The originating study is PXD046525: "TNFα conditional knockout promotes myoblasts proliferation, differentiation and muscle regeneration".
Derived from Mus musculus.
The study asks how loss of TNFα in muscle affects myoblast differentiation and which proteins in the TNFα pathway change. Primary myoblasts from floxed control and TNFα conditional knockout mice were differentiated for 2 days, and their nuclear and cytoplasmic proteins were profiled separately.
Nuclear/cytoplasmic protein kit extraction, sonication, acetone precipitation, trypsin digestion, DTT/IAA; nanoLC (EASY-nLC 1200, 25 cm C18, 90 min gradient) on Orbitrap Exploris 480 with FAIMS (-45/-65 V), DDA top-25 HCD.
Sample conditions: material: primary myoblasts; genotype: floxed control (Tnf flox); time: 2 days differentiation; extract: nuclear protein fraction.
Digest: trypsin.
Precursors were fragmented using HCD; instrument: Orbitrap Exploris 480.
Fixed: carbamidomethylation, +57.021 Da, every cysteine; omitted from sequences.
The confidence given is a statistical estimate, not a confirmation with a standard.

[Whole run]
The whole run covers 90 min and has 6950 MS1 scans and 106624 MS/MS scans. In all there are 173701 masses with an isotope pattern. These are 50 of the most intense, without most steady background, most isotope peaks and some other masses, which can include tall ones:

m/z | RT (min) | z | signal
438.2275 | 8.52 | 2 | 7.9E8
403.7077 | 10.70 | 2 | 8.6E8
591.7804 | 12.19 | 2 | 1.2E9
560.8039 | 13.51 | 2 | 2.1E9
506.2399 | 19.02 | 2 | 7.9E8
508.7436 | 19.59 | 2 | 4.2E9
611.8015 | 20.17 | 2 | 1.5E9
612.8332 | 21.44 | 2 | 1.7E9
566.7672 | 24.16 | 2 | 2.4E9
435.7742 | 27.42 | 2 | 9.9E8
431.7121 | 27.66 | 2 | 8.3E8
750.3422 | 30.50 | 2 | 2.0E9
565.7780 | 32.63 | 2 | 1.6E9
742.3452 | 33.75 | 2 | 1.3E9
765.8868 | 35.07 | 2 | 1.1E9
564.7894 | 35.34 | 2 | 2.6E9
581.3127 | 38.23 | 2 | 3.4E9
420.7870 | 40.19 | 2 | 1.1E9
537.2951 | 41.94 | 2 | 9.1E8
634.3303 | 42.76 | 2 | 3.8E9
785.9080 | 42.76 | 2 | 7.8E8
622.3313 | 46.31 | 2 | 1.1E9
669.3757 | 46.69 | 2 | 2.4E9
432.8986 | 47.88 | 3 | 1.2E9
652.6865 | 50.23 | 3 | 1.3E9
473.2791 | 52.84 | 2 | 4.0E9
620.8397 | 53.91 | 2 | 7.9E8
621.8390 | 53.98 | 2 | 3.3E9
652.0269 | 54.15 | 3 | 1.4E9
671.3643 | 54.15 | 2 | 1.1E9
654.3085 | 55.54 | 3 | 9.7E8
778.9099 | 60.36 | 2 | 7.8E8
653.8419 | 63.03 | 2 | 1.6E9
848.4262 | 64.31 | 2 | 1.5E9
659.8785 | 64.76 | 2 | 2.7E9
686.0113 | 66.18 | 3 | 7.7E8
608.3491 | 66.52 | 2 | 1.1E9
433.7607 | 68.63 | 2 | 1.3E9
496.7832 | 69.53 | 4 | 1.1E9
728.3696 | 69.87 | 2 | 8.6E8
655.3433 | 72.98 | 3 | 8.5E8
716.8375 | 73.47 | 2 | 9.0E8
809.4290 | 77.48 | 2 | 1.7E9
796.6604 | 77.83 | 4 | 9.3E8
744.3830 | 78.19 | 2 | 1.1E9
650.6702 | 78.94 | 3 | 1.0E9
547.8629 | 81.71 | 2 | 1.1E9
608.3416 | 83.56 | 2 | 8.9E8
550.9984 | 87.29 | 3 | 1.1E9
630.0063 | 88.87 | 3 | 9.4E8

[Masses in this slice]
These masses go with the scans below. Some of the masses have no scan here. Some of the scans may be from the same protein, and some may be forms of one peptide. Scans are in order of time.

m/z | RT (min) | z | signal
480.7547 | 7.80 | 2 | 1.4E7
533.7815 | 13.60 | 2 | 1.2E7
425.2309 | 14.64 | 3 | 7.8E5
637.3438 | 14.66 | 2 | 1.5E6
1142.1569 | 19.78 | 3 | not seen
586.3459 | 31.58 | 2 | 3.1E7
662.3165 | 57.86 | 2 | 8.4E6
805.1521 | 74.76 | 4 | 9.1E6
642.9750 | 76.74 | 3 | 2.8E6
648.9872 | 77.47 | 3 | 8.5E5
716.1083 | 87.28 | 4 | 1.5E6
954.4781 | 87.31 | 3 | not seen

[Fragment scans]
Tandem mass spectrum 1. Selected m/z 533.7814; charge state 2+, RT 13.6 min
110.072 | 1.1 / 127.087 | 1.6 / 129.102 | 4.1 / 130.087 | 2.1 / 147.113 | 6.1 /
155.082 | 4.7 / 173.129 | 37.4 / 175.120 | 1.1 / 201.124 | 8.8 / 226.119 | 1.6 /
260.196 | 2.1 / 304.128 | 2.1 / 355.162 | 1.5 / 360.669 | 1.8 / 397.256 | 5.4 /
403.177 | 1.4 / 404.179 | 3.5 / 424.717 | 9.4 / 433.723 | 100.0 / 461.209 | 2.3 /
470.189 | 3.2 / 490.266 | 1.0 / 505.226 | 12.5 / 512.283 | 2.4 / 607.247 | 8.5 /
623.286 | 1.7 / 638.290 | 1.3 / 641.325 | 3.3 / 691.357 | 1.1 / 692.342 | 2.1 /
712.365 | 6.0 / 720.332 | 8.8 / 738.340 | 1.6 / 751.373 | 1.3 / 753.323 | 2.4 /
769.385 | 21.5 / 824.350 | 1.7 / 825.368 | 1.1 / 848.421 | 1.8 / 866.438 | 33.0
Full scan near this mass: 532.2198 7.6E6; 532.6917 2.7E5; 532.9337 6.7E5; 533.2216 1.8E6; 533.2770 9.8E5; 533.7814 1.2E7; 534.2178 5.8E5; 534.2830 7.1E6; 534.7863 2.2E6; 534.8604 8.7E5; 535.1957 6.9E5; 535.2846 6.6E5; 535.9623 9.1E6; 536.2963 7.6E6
Proposed sequence: SLPGAEDHIK (secure)
Ions assigned:
110.072 | 1.1 = immonium H / 127.087 | 1.6 = internal-PG-CO / 129.102 | 4.1 = y1-H2O / 130.087 | 2.1 = y1-NH3 / 147.113 | 6.1 = y1 /
155.082 | 4.7 = internal-PG / 173.129 | 37.4 = a2 / 175.120 | 1.1 = ? / 201.124 | 8.8 = b2 / 226.119 | 1.6 = internal-PGA /
260.196 | 2.1 = y2 / 304.128 | 2.1 = ? / 355.162 | 1.5 = internal-PGAE / 360.669 | 1.8 = ? / 397.256 | 5.4 = y3 /
403.177 | 1.4 = ? / 404.179 | 3.5 = ? / 424.717 | 9.4 = y8-H2O 2+ / 433.723 | 100.0 = y8 2+ / 461.209 | 2.3 = ? /
470.189 | 3.2 = internal-PGAED / 490.266 | 1.0 = y9 2+ / 505.226 | 12.5 = ? / 512.283 | 2.4 = y4 / 607.247 | 8.5 = internal-PGAEDH /
623.286 | 1.7 = ? / 638.290 | 1.3 = ? / 641.325 | 3.3 = y5 / 691.357 | 1.1 = ? / 692.342 | 2.1 = ? /
712.365 | 6.0 = y6 / 720.332 | 8.8 = ? / 738.340 | 1.6 = ? / 751.373 | 1.3 = y7-H2O / 753.323 | 2.4 = ? /
769.385 | 21.5 = y7 / 824.350 | 1.7 = ? / 825.368 | 1.1 = ? / 848.421 | 1.8 = y8-H2O / 866.438 | 33.0 = y8

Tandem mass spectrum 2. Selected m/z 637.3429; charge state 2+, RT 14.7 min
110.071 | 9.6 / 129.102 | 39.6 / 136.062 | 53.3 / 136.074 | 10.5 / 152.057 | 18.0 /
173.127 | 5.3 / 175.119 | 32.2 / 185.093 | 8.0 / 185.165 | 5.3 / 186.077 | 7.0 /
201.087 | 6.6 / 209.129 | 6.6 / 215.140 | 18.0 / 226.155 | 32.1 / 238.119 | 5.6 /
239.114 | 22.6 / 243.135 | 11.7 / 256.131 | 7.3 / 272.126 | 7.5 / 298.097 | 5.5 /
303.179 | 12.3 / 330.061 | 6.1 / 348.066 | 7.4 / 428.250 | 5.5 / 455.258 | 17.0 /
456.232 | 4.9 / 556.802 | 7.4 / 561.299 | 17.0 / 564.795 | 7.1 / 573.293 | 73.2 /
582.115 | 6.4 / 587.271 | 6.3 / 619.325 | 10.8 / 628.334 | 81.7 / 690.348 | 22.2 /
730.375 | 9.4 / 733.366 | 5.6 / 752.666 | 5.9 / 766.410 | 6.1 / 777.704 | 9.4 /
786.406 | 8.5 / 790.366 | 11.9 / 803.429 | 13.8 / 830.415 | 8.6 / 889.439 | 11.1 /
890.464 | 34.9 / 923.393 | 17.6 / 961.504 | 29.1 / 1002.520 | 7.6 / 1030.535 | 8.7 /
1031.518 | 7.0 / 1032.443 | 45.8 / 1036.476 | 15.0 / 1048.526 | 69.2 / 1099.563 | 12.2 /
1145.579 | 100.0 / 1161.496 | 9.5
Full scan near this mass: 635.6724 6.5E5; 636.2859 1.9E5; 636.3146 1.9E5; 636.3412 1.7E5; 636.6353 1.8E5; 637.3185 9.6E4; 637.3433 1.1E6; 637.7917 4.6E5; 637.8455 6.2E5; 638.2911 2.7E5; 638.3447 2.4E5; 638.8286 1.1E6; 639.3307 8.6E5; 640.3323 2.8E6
Proposed sequence: KPSASLEATVDR (secure)
Ions assigned:
110.071 | 9.6 = ? / 129.102 | 39.6 = ? / 136.062 | 53.3 = ? / 136.074 | 10.5 = ? / 152.057 | 18.0 = ? /
173.127 | 5.3 = ? / 175.119 | 32.2 = y1 / 185.093 | 8.0 = internal-PS / 185.165 | 5.3 = ? / 186.077 | 7.0 = ? /
201.087 | 6.6 = internal-EA / 209.129 | 6.6 = b2-NH3 / 215.140 | 18.0 = internal-LE-CO / 226.155 | 32.1 = b2 / 238.119 | 5.6 = internal-PSA-H2O /
239.114 | 22.6 = ? / 243.135 | 11.7 = internal-LE / 256.131 | 7.3 = internal-PSA / 272.126 | 7.5 = ? / 298.097 | 5.5 = ? /
303.179 | 12.3 = ? / 330.061 | 6.1 = ? / 348.066 | 7.4 = ? / 428.250 | 5.5 = ? / 455.258 | 17.0 = ? /
456.232 | 4.9 = ? / 556.802 | 7.4 = ? / 561.299 | 17.0 = y5 / 564.795 | 7.1 = ? / 573.293 | 73.2 = y11 2+ /
582.115 | 6.4 = ? / 587.271 | 6.3 = ? / 619.325 | 10.8 = ? / 628.334 | 81.7 = prec-H2O 2+ / 690.348 | 22.2 = y6 /
730.375 | 9.4 = ? / 733.366 | 5.6 = ? / 752.666 | 5.9 = ? / 766.410 | 6.1 = b8-H2O / 777.704 | 9.4 = ? /
786.406 | 8.5 = y7-NH3 / 790.366 | 11.9 = ? / 803.429 | 13.8 = y7 / 830.415 | 8.6 = ? / 889.439 | 11.1 = ? /
890.464 | 34.9 = y8 / 923.393 | 17.6 = ? / 961.504 | 29.1 = y9 / 1002.520 | 7.6 = ? / 1030.535 | 8.7 = ? /
1031.518 | 7.0 = ? / 1032.443 | 45.8 = ? / 1036.476 | 15.0 = ? / 1048.526 | 69.2 = y10 / 1099.563 | 12.2 = b11 /
1145.579 | 100.0 = y11 / 1161.496 | 9.5 = ?

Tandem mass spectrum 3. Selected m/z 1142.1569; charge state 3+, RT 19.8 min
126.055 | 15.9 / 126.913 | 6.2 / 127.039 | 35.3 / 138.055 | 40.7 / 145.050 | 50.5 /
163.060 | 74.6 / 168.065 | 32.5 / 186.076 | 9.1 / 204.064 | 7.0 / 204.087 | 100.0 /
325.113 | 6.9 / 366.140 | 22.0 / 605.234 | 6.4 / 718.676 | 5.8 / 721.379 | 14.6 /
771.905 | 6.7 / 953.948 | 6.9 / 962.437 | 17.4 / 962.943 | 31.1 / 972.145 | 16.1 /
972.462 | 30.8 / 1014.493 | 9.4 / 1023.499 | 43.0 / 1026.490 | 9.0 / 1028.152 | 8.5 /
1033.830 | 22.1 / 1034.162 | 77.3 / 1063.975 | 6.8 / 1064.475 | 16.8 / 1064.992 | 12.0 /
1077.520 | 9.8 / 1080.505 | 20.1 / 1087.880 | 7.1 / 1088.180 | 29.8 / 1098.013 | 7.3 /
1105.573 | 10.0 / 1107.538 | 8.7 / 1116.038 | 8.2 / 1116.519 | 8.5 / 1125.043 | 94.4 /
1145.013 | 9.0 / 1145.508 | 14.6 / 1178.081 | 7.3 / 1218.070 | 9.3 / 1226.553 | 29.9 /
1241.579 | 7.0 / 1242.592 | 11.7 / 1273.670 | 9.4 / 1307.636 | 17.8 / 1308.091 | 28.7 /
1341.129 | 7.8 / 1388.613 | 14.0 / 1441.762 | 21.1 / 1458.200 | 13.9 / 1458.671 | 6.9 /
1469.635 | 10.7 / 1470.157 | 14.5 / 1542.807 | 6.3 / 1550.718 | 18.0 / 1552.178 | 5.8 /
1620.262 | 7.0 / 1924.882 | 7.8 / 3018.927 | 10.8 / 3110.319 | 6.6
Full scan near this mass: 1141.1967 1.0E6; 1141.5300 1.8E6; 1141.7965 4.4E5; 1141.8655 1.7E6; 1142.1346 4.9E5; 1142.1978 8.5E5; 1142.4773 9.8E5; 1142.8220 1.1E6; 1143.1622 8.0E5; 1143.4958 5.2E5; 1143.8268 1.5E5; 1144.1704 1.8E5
Proposed sequence: N(HexNAc2Hex6)CSAATPAPAPAGPASHAELR (probable)
Ions assigned:
126.055 | 15.9 = ? / 126.913 | 6.2 = ? / 127.039 | 35.3 = ? / 138.055 | 40.7 = ox HexNAc fragment / 145.050 | 50.5 = ? /
163.060 | 74.6 = ? / 168.065 | 32.5 = ox HexNAc-2H2O / 186.076 | 9.1 = ox HexNAc-H2O / 204.064 | 7.0 = ? / 204.087 | 100.0 = ox HexNAc /
325.113 | 6.9 = ? / 366.140 | 22.0 = ox HexHexNAc / 605.234 | 6.4 = b6 / 718.676 | 5.8 = ? / 721.379 | 14.6 = y15 2+ /
771.905 | 6.7 = y16 2+ / 953.948 | 6.9 = ? / 962.437 | 17.4 = ? / 962.943 | 31.1 = ? / 972.145 | 16.1 = ? /
972.462 | 30.8 = ? / 1014.493 | 9.4 = ? / 1023.499 | 43.0 = Y0 2+ / 1026.490 | 9.0 = ? / 1028.152 | 8.5 = ? /
1033.830 | 22.1 = ? / 1034.162 | 77.3 = ? / 1063.975 | 6.8 = ? / 1064.475 | 16.8 = ? / 1064.992 | 12.0 = ? /
1077.520 | 9.8 = ? / 1080.505 | 20.1 = ? / 1087.880 | 7.1 = ? / 1088.180 | 29.8 = ? / 1098.013 | 7.3 = ? /
1105.573 | 10.0 = y11 / 1107.538 | 8.7 = ? / 1116.038 | 8.2 = ? / 1116.519 | 8.5 = ? / 1125.043 | 94.4 = Y1 2+ /
1145.013 | 9.0 = ? / 1145.508 | 14.6 = ? / 1178.081 | 7.3 = ? / 1218.070 | 9.3 = ? / 1226.553 | 29.9 = ? /
1241.579 | 7.0 = ? / 1242.592 | 11.7 = ? / 1273.670 | 9.4 = y13 / 1307.636 | 17.8 = ? / 1308.091 | 28.7 = ? /
1341.129 | 7.8 = ? / 1388.613 | 14.0 = Y4 2+ / 1441.762 | 21.1 = y15 / 1458.200 | 13.9 = ? / 1458.671 | 6.9 = ? /
1469.635 | 10.7 = Y5 2+ / 1470.157 | 14.5 = ? / 1542.807 | 6.3 = y16 / 1550.718 | 18.0 = ? / 1552.178 | 5.8 = ? /
1620.262 | 7.0 = ? / 1924.882 | 7.8 = ? / 3018.927 | 10.8 = ? / 3110.319 | 6.6 = ?

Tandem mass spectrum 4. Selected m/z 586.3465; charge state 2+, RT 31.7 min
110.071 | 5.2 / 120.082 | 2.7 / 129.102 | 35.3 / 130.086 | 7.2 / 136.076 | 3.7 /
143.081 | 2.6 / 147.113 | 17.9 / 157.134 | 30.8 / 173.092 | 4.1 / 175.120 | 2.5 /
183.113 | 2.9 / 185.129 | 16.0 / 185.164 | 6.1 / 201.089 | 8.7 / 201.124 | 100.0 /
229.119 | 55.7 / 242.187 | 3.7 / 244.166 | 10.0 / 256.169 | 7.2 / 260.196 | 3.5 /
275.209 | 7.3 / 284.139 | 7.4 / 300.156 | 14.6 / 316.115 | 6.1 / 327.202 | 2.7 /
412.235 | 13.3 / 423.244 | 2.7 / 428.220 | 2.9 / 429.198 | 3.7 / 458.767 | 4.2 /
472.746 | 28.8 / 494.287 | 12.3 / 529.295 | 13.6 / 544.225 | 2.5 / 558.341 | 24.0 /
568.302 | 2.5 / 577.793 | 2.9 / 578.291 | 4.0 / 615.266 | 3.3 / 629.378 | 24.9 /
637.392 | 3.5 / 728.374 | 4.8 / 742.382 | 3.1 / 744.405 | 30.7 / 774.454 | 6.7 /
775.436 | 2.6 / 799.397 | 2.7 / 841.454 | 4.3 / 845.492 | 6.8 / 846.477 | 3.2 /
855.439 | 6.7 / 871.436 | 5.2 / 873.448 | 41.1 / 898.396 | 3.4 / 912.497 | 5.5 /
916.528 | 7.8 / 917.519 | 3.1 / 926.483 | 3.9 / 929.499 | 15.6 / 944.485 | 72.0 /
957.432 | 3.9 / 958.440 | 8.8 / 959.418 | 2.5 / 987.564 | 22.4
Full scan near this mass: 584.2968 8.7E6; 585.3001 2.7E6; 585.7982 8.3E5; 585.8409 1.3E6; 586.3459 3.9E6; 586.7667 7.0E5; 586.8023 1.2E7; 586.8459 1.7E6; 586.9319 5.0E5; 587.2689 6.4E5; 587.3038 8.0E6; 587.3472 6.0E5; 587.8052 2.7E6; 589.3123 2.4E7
Proposed sequence: AIAAAHTYLLK (secure)
Ions assigned:
110.071 | 5.2 = immonium H / 120.082 | 2.7 = ? / 129.102 | 35.3 = y1-H2O / 130.086 | 7.2 = y1-NH3 / 136.076 | 3.7 = immonium Y /
143.081 | 2.6 = ? / 147.113 | 17.9 = y1 / 157.134 | 30.8 = a2 / 173.092 | 4.1 = ? / 175.120 | 2.5 = ? /
183.113 | 2.9 = ? / 185.129 | 16.0 = b2 / 185.164 | 6.1 = ? / 201.089 | 8.7 = ? / 201.124 | 100.0 = ? /
229.119 | 55.7 = ? / 242.187 | 3.7 = y2-H2O / 244.166 | 10.0 = ? / 256.169 | 7.2 = b3 / 260.196 | 3.5 = y2 /
275.209 | 7.3 = ? / 284.139 | 7.4 = ? / 300.156 | 14.6 = ? / 316.115 | 6.1 = ? / 327.202 | 2.7 = b4 /
412.235 | 13.3 = ? / 423.244 | 2.7 = y7 2+ / 428.220 | 2.9 = ? / 429.198 | 3.7 = ? / 458.767 | 4.2 = y8 2+ /
472.746 | 28.8 = ? / 494.287 | 12.3 = y9 2+ / 529.295 | 13.6 = ? / 544.225 | 2.5 = ? / 558.341 | 24.0 = ? /
568.302 | 2.5 = ? / 577.793 | 2.9 = ? / 578.291 | 4.0 = ? / 615.266 | 3.3 = ? / 629.378 | 24.9 = ? /
637.392 | 3.5 = y5 / 728.374 | 4.8 = ? / 742.382 | 3.1 = ? / 744.405 | 30.7 = ? / 774.454 | 6.7 = y6 /
775.436 | 2.6 = ? / 799.397 | 2.7 = ? / 841.454 | 4.3 = ? / 845.492 | 6.8 = y7 / 846.477 | 3.2 = ? /
855.439 | 6.7 = ? / 871.436 | 5.2 = ? / 873.448 | 41.1 = ? / 898.396 | 3.4 = ? / 912.497 | 5.5 = b9 /
916.528 | 7.8 = y8 / 917.519 | 3.1 = ? / 926.483 | 3.9 = ? / 929.499 | 15.6 = ? / 944.485 | 72.0 = ? /
957.432 | 3.9 = ? / 958.440 | 8.8 = ? / 959.418 | 2.5 = ? / 987.564 | 22.4 = y9
Likely co-fragmented peptide: DLAEDAPWKK [z=2] - b2 229.119, y2 275.209, b3 300.156, b4 429.198, b5 544.225, y4 558.341, b6 615.266, y5 629.378, y6 744.405, y7 873.448, b8 898.396, y8 944.485

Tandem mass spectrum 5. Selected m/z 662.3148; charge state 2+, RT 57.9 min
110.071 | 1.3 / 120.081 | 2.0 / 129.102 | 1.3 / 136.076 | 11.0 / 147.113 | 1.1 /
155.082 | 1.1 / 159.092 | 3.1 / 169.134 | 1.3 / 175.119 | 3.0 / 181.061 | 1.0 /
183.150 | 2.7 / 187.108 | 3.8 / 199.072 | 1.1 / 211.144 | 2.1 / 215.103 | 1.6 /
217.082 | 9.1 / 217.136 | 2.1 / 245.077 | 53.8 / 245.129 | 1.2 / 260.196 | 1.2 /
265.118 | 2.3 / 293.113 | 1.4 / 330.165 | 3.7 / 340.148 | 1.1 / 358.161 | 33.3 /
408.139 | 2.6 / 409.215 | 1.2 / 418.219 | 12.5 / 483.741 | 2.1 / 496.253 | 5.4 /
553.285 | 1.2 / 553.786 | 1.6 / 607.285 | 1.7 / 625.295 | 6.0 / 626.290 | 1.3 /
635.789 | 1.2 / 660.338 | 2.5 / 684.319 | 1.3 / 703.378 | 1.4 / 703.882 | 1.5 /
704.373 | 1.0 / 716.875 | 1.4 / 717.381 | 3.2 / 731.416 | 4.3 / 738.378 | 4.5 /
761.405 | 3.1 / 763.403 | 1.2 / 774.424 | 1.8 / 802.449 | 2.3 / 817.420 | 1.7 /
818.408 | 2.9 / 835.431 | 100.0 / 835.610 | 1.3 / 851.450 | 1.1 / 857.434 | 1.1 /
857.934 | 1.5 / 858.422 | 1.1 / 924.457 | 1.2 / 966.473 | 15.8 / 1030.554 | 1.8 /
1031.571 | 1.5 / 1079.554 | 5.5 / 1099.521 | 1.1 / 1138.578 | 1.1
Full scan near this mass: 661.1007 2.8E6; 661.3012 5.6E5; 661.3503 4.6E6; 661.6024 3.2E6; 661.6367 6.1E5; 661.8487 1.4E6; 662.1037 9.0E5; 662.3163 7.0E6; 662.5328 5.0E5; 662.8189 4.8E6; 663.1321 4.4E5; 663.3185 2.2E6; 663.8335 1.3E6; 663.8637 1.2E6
Proposed sequence: DELMPLESAYR (secure)
Ions assigned:
110.071 | 1.3 = ? / 120.081 | 2.0 = ? / 129.102 | 1.3 = ? / 136.076 | 11.0 = immonium Y / 147.113 | 1.1 = ? /
155.082 | 1.1 = ? / 159.092 | 3.1 = ? / 169.134 | 1.3 = ? / 175.119 | 3.0 = y1 / 181.061 | 1.0 = ? /
183.150 | 2.7 = internal-PL-CO / 187.108 | 3.8 = ? / 199.072 | 1.1 = ? / 211.144 | 2.1 = internal-PL / 215.103 | 1.6 = ? /
217.082 | 9.1 = a2 / 217.136 | 2.1 = ? / 245.077 | 53.8 = b2 / 245.129 | 1.2 = ? / 260.196 | 1.2 = ? /
265.118 | 2.3 = ? / 293.113 | 1.4 = ? / 330.165 | 3.7 = a3 / 340.148 | 1.1 = b3-H2O / 358.161 | 33.3 = b3 /
408.139 | 2.6 = ? / 409.215 | 1.2 = ? / 418.219 | 12.5 = y7 2+ / 483.741 | 2.1 = y8 2+ / 496.253 | 5.4 = y4 /
553.285 | 1.2 = ? / 553.786 | 1.6 = ? / 607.285 | 1.7 = y5-H2O / 625.295 | 6.0 = y5 / 626.290 | 1.3 = ? /
635.789 | 1.2 = ? / 660.338 | 2.5 = ? / 684.319 | 1.3 = ? / 703.378 | 1.4 = ? / 703.882 | 1.5 = ? /
704.373 | 1.0 = ? / 716.875 | 1.4 = ? / 717.381 | 3.2 = ? / 731.416 | 4.3 = ? / 738.378 | 4.5 = y6 /
761.405 | 3.1 = ? / 763.403 | 1.2 = ? / 774.424 | 1.8 = ? / 802.449 | 2.3 = ? / 817.420 | 1.7 = y7-H2O /
818.408 | 2.9 = y7-NH3 / 835.431 | 100.0 = y7 / 835.610 | 1.3 = ? / 851.450 | 1.1 = ? / 857.434 | 1.1 = ? /
857.934 | 1.5 = ? / 858.422 | 1.1 = ? / 924.457 | 1.2 = ? / 966.473 | 15.8 = y8 / 1030.554 | 1.8 = ? /
1031.571 | 1.5 = ? / 1079.554 | 5.5 = y9 / 1099.521 | 1.1 = ? / 1138.578 | 1.1 = ?
Likely co-fragmented peptide: YEDLAPCITLK [z=2] - y1 147.113, y2 260.196, b2 293.113, b3 408.139, y6 731.416, y7 802.449, y9 1030.554

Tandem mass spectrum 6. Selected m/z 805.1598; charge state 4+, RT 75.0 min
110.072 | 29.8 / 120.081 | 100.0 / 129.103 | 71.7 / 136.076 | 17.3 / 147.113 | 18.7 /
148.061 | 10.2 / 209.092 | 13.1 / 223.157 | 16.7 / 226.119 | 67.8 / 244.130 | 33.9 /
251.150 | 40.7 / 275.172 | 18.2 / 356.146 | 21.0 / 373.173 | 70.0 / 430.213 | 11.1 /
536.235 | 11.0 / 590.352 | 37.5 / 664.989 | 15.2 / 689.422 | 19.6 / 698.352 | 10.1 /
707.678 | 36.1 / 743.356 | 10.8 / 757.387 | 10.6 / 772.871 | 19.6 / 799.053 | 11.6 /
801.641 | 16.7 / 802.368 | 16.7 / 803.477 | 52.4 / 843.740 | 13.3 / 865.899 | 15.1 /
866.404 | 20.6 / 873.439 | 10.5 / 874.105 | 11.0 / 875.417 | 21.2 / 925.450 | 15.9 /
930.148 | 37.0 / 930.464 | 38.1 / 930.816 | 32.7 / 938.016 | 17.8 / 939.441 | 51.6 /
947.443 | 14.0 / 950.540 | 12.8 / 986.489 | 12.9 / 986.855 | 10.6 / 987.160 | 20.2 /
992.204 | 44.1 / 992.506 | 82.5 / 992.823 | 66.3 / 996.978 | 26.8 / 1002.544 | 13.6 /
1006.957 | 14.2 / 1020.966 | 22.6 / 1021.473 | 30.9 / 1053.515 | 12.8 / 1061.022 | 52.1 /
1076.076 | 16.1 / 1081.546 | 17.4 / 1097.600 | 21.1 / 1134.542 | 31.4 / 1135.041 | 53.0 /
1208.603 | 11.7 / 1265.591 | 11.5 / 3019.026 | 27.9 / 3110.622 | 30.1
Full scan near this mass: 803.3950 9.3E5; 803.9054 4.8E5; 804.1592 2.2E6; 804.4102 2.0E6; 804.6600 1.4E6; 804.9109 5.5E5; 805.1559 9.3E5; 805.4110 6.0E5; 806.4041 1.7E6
Proposed sequence: DKWGLSDEHFQPRPEAVQFFNVTTLQK (secure)
Ions assigned:
110.072 | 29.8 = immonium H / 120.081 | 100.0 = immonium F / 129.103 | 71.7 = y1-H2O / 136.076 | 17.3 = ? / 147.113 | 18.7 = y1 /
148.061 | 10.2 = ? / 209.092 | 13.1 = ? / 223.157 | 16.7 = ? / 226.119 | 67.8 = b2-H2O / 244.130 | 33.9 = b2 /
251.150 | 40.7 = ? / 275.172 | 18.2 = y2 / 356.146 | 21.0 = ? / 373.173 | 70.0 = internal-GLSD / 430.213 | 11.1 = b3 /
536.235 | 11.0 = ? / 590.352 | 37.5 = y5 / 664.989 | 15.2 = b17 3+ / 689.422 | 19.6 = y6 / 698.352 | 10.1 = ? /
707.678 | 36.1 = b18 3+ / 743.356 | 10.8 = ? / 757.387 | 10.6 = ? / 772.871 | 19.6 = ? / 799.053 | 11.6 = ? /
801.641 | 16.7 = ? / 802.368 | 16.7 = b7 / 803.477 | 52.4 = y7 / 843.740 | 13.3 = b21 3+ / 865.899 | 15.1 = ? /
866.404 | 20.6 = ? / 873.439 | 10.5 = y22 3+ / 874.105 | 11.0 = ? / 875.417 | 21.2 = ? / 925.450 | 15.9 = ? /
930.148 | 37.0 = y24 3+ / 930.464 | 38.1 = ? / 930.816 | 32.7 = ? / 938.016 | 17.8 = y16 2+ / 939.441 | 51.6 = ? /
947.443 | 14.0 = b16 2+ / 950.540 | 12.8 = y8 / 986.489 | 12.9 = ? / 986.855 | 10.6 = ? / 987.160 | 20.2 = ? /
992.204 | 44.1 = ? / 992.506 | 82.5 = ? / 992.823 | 66.3 = ? / 996.978 | 26.8 = b17 2+ / 1002.544 | 13.6 = ? /
1006.957 | 14.2 = ? / 1020.966 | 22.6 = ? / 1021.473 | 30.9 = ? / 1053.515 | 12.8 = ? / 1061.022 | 52.1 = b18 2+ /
1076.076 | 16.1 = ? / 1081.546 | 17.4 = ? / 1097.600 | 21.1 = y9 / 1134.542 | 31.4 = b19 2+ / 1135.041 | 53.0 = b19 2+ M+1 /
1208.603 | 11.7 = y20 2+ / 1265.591 | 11.5 = ? / 3019.026 | 27.9 = ? / 3110.622 | 30.1 = ?

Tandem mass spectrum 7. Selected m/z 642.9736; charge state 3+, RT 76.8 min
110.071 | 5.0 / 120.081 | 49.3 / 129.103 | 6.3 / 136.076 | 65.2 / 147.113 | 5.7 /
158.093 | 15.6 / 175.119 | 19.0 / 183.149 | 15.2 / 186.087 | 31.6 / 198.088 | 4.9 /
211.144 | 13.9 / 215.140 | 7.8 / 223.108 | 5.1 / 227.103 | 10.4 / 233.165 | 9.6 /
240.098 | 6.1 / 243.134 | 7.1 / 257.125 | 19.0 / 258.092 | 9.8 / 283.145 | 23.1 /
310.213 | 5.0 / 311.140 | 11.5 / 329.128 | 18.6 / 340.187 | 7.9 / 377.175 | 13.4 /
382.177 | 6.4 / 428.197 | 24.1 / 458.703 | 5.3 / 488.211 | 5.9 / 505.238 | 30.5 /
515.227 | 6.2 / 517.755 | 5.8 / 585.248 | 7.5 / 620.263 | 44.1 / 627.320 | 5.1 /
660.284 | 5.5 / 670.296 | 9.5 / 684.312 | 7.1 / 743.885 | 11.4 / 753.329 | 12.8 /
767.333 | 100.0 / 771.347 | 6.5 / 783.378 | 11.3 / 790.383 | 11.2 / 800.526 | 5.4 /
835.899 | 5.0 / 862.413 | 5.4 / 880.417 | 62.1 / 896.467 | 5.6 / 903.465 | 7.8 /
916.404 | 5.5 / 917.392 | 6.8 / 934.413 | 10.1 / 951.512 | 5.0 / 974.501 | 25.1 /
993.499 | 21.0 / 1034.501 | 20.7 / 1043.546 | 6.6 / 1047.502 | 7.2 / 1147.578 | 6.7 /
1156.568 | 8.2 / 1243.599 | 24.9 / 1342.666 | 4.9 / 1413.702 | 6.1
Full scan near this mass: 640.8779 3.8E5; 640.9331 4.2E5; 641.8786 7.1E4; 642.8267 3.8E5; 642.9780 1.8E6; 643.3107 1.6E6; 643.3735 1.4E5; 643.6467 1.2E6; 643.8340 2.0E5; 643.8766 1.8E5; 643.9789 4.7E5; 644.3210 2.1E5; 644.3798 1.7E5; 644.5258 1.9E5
Proposed sequence: NAAPCAVSYLLFDQSDR (secure)
Ions assigned:
110.071 | 5.0 = ? / 120.081 | 49.3 = immonium F / 129.103 | 6.3 = ? / 136.076 | 65.2 = immonium Y / 147.113 | 5.7 = ? /
158.093 | 15.6 = a2 / 175.119 | 19.0 = y1 / 183.149 | 15.2 = ? / 186.087 | 31.6 = b2 / 198.088 | 4.9 = ? /
211.144 | 13.9 = ? / 215.140 | 7.8 = ? / 223.108 | 5.1 = ? / 227.103 | 10.4 = ? / 233.165 | 9.6 = ? /
240.098 | 6.1 = b3-NH3 / 243.134 | 7.1 = ? / 257.125 | 19.0 = b3 / 258.092 | 9.8 = internal-PC / 283.145 | 23.1 = ? /
310.213 | 5.0 = ? / 311.140 | 11.5 = ? / 329.128 | 18.6 = internal-APC / 340.187 | 7.9 = ? / 377.175 | 13.4 = y3 /
382.177 | 6.4 = ? / 428.197 | 24.1 = internal-PCAV / 458.703 | 5.3 = ? / 488.211 | 5.9 = y4-NH3 / 505.238 | 30.5 = y4 /
515.227 | 6.2 = internal-PCAVS / 517.755 | 5.8 = ? / 585.248 | 7.5 = b6 / 620.263 | 44.1 = y5 / 627.320 | 5.1 = ? /
660.284 | 5.5 = ? / 670.296 | 9.5 = ? / 684.312 | 7.1 = b7 / 743.885 | 11.4 = ? / 753.329 | 12.8 = b8-H2O /
767.333 | 100.0 = y6 / 771.347 | 6.5 = b8 / 783.378 | 11.3 = ? / 790.383 | 11.2 = ? / 800.526 | 5.4 = ? /
835.899 | 5.0 = y14 2+ / 862.413 | 5.4 = y7-H2O / 880.417 | 62.1 = y7 / 896.467 | 5.6 = ? / 903.465 | 7.8 = ? /
916.404 | 5.5 = b9-H2O / 917.392 | 6.8 = b9-NH3 / 934.413 | 10.1 = b9 / 951.512 | 5.0 = ? / 974.501 | 25.1 = ? /
993.499 | 21.0 = y8 / 1034.501 | 20.7 = ? / 1043.546 | 6.6 = ? / 1047.502 | 7.2 = b10 / 1147.578 | 6.7 = ? /
1156.568 | 8.2 = y9 / 1243.599 | 24.9 = y10 / 1342.666 | 4.9 = y11 / 1413.702 | 6.1 = y12

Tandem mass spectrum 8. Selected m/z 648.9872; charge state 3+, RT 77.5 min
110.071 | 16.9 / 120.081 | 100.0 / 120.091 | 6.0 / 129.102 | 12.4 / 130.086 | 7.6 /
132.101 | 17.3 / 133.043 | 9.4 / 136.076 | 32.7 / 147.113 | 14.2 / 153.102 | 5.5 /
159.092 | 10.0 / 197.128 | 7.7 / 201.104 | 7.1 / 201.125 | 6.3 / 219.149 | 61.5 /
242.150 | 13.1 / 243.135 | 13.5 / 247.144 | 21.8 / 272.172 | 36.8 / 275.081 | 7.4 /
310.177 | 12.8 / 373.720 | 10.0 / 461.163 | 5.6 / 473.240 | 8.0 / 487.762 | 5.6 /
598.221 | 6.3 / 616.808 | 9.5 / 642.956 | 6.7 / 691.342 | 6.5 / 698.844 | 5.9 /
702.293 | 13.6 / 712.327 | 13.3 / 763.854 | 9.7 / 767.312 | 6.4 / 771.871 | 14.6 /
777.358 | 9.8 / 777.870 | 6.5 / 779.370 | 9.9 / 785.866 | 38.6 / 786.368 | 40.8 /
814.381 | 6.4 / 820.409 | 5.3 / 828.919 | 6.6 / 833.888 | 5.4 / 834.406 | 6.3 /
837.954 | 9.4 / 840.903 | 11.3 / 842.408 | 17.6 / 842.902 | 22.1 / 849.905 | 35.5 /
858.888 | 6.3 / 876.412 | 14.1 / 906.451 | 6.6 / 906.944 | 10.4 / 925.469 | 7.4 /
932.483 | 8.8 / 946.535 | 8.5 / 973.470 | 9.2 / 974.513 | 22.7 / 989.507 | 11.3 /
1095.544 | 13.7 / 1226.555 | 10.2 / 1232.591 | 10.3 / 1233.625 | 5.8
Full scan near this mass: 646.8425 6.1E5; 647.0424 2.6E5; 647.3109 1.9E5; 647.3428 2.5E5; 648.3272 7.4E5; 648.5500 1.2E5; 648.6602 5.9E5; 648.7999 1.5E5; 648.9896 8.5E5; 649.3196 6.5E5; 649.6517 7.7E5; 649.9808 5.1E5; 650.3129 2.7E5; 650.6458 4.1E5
Proposed sequence: FVATMYHYLQFAYYK (secure)
Ions assigned:
110.071 | 16.9 = immonium H / 120.081 | 100.0 = immonium F / 120.091 | 6.0 = ? / 129.102 | 12.4 = y1-H2O / 130.086 | 7.6 = y1-NH3 /
132.101 | 17.3 = ? / 133.043 | 9.4 = ? / 136.076 | 32.7 = immonium Y / 147.113 | 14.2 = y1 / 153.102 | 5.5 = ? /
159.092 | 10.0 = ? / 197.128 | 7.7 = ? / 201.104 | 7.1 = ? / 201.125 | 6.3 = ? / 219.149 | 61.5 = a2 /
242.150 | 13.1 = internal-LQ / 243.135 | 13.5 = ? / 247.144 | 21.8 = b2 / 272.172 | 36.8 = ? / 275.081 | 7.4 = ? /
310.177 | 12.8 = y2 / 373.720 | 10.0 = ? / 461.163 | 5.6 = ? / 473.240 | 8.0 = y3 / 487.762 | 5.6 = ? /
598.221 | 6.3 = ? / 616.808 | 9.5 = y9 2+ / 642.956 | 6.7 = ? / 691.342 | 6.5 = y5 / 698.844 | 5.9 = ? /
702.293 | 13.6 = ? / 712.327 | 13.3 = ? / 763.854 | 9.7 = y11 2+ / 767.312 | 6.4 = ? / 771.871 | 14.6 = ? /
777.358 | 9.8 = ? / 777.870 | 6.5 = ? / 779.370 | 9.9 = ? / 785.866 | 38.6 = ? / 786.368 | 40.8 = ? /
814.381 | 6.4 = y12 2+ / 820.409 | 5.3 = ? / 828.919 | 6.6 = ? / 833.888 | 5.4 = ? / 834.406 | 6.3 = ? /
837.954 | 9.4 = ? / 840.903 | 11.3 = y13-H2O 2+ / 842.408 | 17.6 = ? / 842.902 | 22.1 = ? / 849.905 | 35.5 = y13 2+ /
858.888 | 6.3 = ? / 876.412 | 14.1 = ? / 906.451 | 6.6 = ? / 906.944 | 10.4 = ? / 925.469 | 7.4 = ? /
932.483 | 8.8 = y7 / 946.535 | 8.5 = ? / 973.470 | 9.2 = ? / 974.513 | 22.7 = ? / 989.507 | 11.3 = ? /
1095.544 | 13.7 = y8 / 1226.555 | 10.2 = ? / 1232.591 | 10.3 = y9 / 1233.625 | 5.8 = ?

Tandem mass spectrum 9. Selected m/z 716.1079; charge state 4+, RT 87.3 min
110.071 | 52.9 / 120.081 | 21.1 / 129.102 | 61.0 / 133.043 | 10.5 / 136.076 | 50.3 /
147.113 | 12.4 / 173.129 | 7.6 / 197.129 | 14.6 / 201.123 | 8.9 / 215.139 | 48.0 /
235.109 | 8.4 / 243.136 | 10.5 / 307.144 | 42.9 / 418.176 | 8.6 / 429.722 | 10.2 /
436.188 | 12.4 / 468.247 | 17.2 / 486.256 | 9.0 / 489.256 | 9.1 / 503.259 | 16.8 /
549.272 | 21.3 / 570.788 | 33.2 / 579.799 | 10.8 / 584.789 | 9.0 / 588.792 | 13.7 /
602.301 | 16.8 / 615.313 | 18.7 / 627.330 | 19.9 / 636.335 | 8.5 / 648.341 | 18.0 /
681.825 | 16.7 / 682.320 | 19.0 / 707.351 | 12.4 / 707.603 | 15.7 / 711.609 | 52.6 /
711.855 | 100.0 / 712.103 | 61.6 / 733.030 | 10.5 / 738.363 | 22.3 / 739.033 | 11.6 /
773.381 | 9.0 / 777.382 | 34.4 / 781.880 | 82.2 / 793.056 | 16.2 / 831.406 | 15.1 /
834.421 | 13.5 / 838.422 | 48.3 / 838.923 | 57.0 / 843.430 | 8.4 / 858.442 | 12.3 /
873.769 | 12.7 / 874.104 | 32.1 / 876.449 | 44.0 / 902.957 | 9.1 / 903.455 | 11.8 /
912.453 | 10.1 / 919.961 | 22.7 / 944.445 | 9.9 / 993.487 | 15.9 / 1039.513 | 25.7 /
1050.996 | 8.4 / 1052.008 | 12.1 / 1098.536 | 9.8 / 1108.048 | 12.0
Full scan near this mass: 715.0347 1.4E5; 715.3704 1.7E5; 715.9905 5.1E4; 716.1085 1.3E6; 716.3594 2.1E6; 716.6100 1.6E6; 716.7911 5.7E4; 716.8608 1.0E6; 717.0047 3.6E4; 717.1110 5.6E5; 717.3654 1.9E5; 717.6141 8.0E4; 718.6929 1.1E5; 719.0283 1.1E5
Proposed sequence: EIKDFKDFYLSIADHYVEVLECK (secure)
Ions assigned:
110.071 | 52.9 = immonium H / 120.081 | 21.1 = immonium F / 129.102 | 61.0 = y1-H2O / 133.043 | 10.5 = immonium C(cam) / 136.076 | 50.3 = immonium Y /
147.113 | 12.4 = y1 / 173.129 | 7.6 = internal-LS-CO / 197.129 | 14.6 = ? / 201.123 | 8.9 = internal-LS / 215.139 | 48.0 = a2 /
235.109 | 8.4 = ? / 243.136 | 10.5 = b2 / 307.144 | 42.9 = y2 / 418.176 | 8.6 = y3-H2O / 429.722 | 10.2 = b7-H2O 2+ /
436.188 | 12.4 = y3 / 468.247 | 17.2 = b4-H2O / 486.256 | 9.0 = b4 / 489.256 | 9.1 = ? / 503.259 | 16.8 = b8-H2O 2+ /
549.272 | 21.3 = y4 / 570.788 | 33.2 = ? / 579.799 | 10.8 = ? / 584.789 | 9.0 = b9-H2O 2+ / 588.792 | 13.7 = y9 2+ /
602.301 | 16.8 = ? / 615.313 | 18.7 = b5-H2O / 627.330 | 19.9 = ? / 636.335 | 8.5 = ? / 648.341 | 18.0 = y5 /
681.825 | 16.7 = y11 2+ / 682.320 | 19.0 = y11 2+ M+1 / 707.351 | 12.4 = ? / 707.603 | 15.7 = ? / 711.609 | 52.6 = prec-H2O 4+ /
711.855 | 100.0 = prec-NH3 4+ / 712.103 | 61.6 = prec-NH3 4+ M+1 / 733.030 | 10.5 = ? / 738.363 | 22.3 = y12 2+ / 739.033 | 11.6 = ? /
773.381 | 9.0 = ? / 777.382 | 34.4 = y6 / 781.880 | 82.2 = y13 2+ / 793.056 | 16.2 = ? / 831.406 | 15.1 = ? /
834.421 | 13.5 = b14-H2O 2+ / 838.422 | 48.3 = y14 2+ / 838.923 | 57.0 = y14 2+ M+1 / 843.430 | 8.4 = b14 2+ / 858.442 | 12.3 = b7-H2O /
873.769 | 12.7 = y21 3+ / 874.104 | 32.1 = y21 3+ M+1 / 876.449 | 44.0 = b7 / 902.957 | 9.1 = b15-H2O 2+ / 903.455 | 11.8 = b15-NH3 2+ /
912.453 | 10.1 = ? / 919.961 | 22.7 = y15 2+ / 944.445 | 9.9 = ? / 993.487 | 15.9 = b16 2+ / 1039.513 | 25.7 = y8 /
1050.996 | 8.4 = y17 2+ / 1052.008 | 12.1 = ? / 1098.536 | 9.8 = b18-H2O 2+ / 1108.048 | 12.0 = ?

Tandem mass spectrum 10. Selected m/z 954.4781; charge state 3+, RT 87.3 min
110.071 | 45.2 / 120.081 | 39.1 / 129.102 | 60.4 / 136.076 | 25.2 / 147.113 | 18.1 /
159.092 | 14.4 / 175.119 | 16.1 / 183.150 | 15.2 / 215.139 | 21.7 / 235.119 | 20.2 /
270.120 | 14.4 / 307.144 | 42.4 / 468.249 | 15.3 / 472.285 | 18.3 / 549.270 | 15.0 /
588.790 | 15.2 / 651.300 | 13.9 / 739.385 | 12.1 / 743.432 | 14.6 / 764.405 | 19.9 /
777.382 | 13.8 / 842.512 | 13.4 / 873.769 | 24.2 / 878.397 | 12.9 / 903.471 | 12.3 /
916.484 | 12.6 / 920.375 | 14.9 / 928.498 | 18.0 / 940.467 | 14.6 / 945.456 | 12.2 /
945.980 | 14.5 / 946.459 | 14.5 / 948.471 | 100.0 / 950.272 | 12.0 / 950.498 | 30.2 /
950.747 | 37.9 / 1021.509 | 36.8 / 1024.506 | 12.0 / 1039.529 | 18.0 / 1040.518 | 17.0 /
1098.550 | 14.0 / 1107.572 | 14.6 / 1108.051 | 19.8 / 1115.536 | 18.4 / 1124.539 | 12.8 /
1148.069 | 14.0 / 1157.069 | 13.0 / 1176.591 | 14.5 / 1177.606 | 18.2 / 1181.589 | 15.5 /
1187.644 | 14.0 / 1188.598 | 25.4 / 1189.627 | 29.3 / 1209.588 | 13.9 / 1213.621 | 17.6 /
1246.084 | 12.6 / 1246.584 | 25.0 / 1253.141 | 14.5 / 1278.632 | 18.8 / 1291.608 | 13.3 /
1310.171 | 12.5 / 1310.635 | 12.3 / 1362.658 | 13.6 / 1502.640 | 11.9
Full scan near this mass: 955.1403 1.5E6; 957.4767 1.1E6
Same neutral mass as scan 9, at another charge and at about the same time. Recurring here: scan 9's y1, y2, y4, y6, y8, y9 2+ and y21 3+.
Proposed sequence: EIKDFKDFYLSIADHYVEVLECK (secure)
Ions assigned:
110.071 | 45.2 = immonium H / 120.081 | 39.1 = immonium F / 129.102 | 60.4 = y1-H2O / 136.076 | 25.2 = immonium Y / 147.113 | 18.1 = y1 /
159.092 | 14.4 = ? / 175.119 | 16.1 = ? / 183.150 | 15.2 = ? / 215.139 | 21.7 = a2 / 235.119 | 20.2 = b4-NH3 2+ /
270.120 | 14.4 = ? / 307.144 | 42.4 = y2 / 468.249 | 15.3 = b4-H2O / 472.285 | 18.3 = ? / 549.270 | 15.0 = y4 /
588.790 | 15.2 = y9 2+ / 651.300 | 13.9 = ? / 739.385 | 12.1 = ? / 743.432 | 14.6 = ? / 764.405 | 19.9 = ? /
777.382 | 13.8 = y6 / 842.512 | 13.4 = ? / 873.769 | 24.2 = y21 3+ / 878.397 | 12.9 = ? / 903.471 | 12.3 = ? /
916.484 | 12.6 = ? / 920.375 | 14.9 = ? / 928.498 | 18.0 = ? / 940.467 | 14.6 = ? / 945.456 | 12.2 = ? /
945.980 | 14.5 = ? / 946.459 | 14.5 = ? / 948.471 | 100.0 = prec-H2O 3+ / 950.272 | 12.0 = ? / 950.498 | 30.2 = ? /
950.747 | 37.9 = ? / 1021.509 | 36.8 = y8-H2O / 1024.506 | 12.0 = ? / 1039.529 | 18.0 = y8 / 1040.518 | 17.0 = ? /
1098.550 | 14.0 = b18-H2O 2+ / 1107.572 | 14.6 = ? / 1108.051 | 19.8 = ? / 1115.536 | 18.4 = ? / 1124.539 | 12.8 = ? /
1148.069 | 14.0 = b19-H2O 2+ / 1157.069 | 13.0 = b19 2+ / 1176.591 | 14.5 = y9 / 1177.606 | 18.2 = ? / 1181.589 | 15.5 = ? /
1187.644 | 14.0 = ? / 1188.598 | 25.4 = y19 2+ / 1189.627 | 29.3 = ? / 1209.588 | 13.9 = ? / 1213.621 | 17.6 = b20 2+ /
1246.084 | 12.6 = y20 2+ / 1246.584 | 25.0 = y20 2+ M+1 / 1253.141 | 14.5 = ? / 1278.632 | 18.8 = ? / 1291.608 | 13.3 = y10 /
1310.171 | 12.5 = ? / 1310.635 | 12.3 = ? / 1362.658 | 13.6 = y11 / 1502.640 | 11.9 = ?

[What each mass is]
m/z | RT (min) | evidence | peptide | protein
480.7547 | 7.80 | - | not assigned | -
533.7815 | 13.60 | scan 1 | SLPGAEDHIK | Crtap
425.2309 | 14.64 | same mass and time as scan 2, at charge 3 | KPSASLEATVDR | Mrps31
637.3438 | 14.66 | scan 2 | KPSASLEATVDR | Mrps31
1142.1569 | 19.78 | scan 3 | N(HexNAc2Hex6)CSAATPAPAPAGPASHAELR | Crtap
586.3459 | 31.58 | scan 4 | AIAAAHTYLLK | Crtap
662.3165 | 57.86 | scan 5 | DELMPLESAYR | Crtap
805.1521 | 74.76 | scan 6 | DKWGLSDEHFQPRPEAVQFFNVTTLQK | Crtap
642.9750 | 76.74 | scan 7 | NAAPCAVSYLLFDQSDR | Crtap
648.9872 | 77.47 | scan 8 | FVATMYHYLQFAYYK | Crtap (or a close relative)
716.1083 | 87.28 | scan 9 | EIKDFKDFYLSIADHYVEVLECK | Crtap
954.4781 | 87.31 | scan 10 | EIKDFKDFYLSIADHYVEVLECK | Crtap

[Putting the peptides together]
- Scans 1, 3, 4, 5, 6, 7, 8, 9 and 10: 8 peptides of Cartilage-associated protein (Crtap, Q9CYD3). These scans cover residues 38-48, 86-106, 163-173, 189-198, 251-273, 292-306, 312-328 and 342-368 of its 400 residues. 1 of the peptides could also come from a close relative.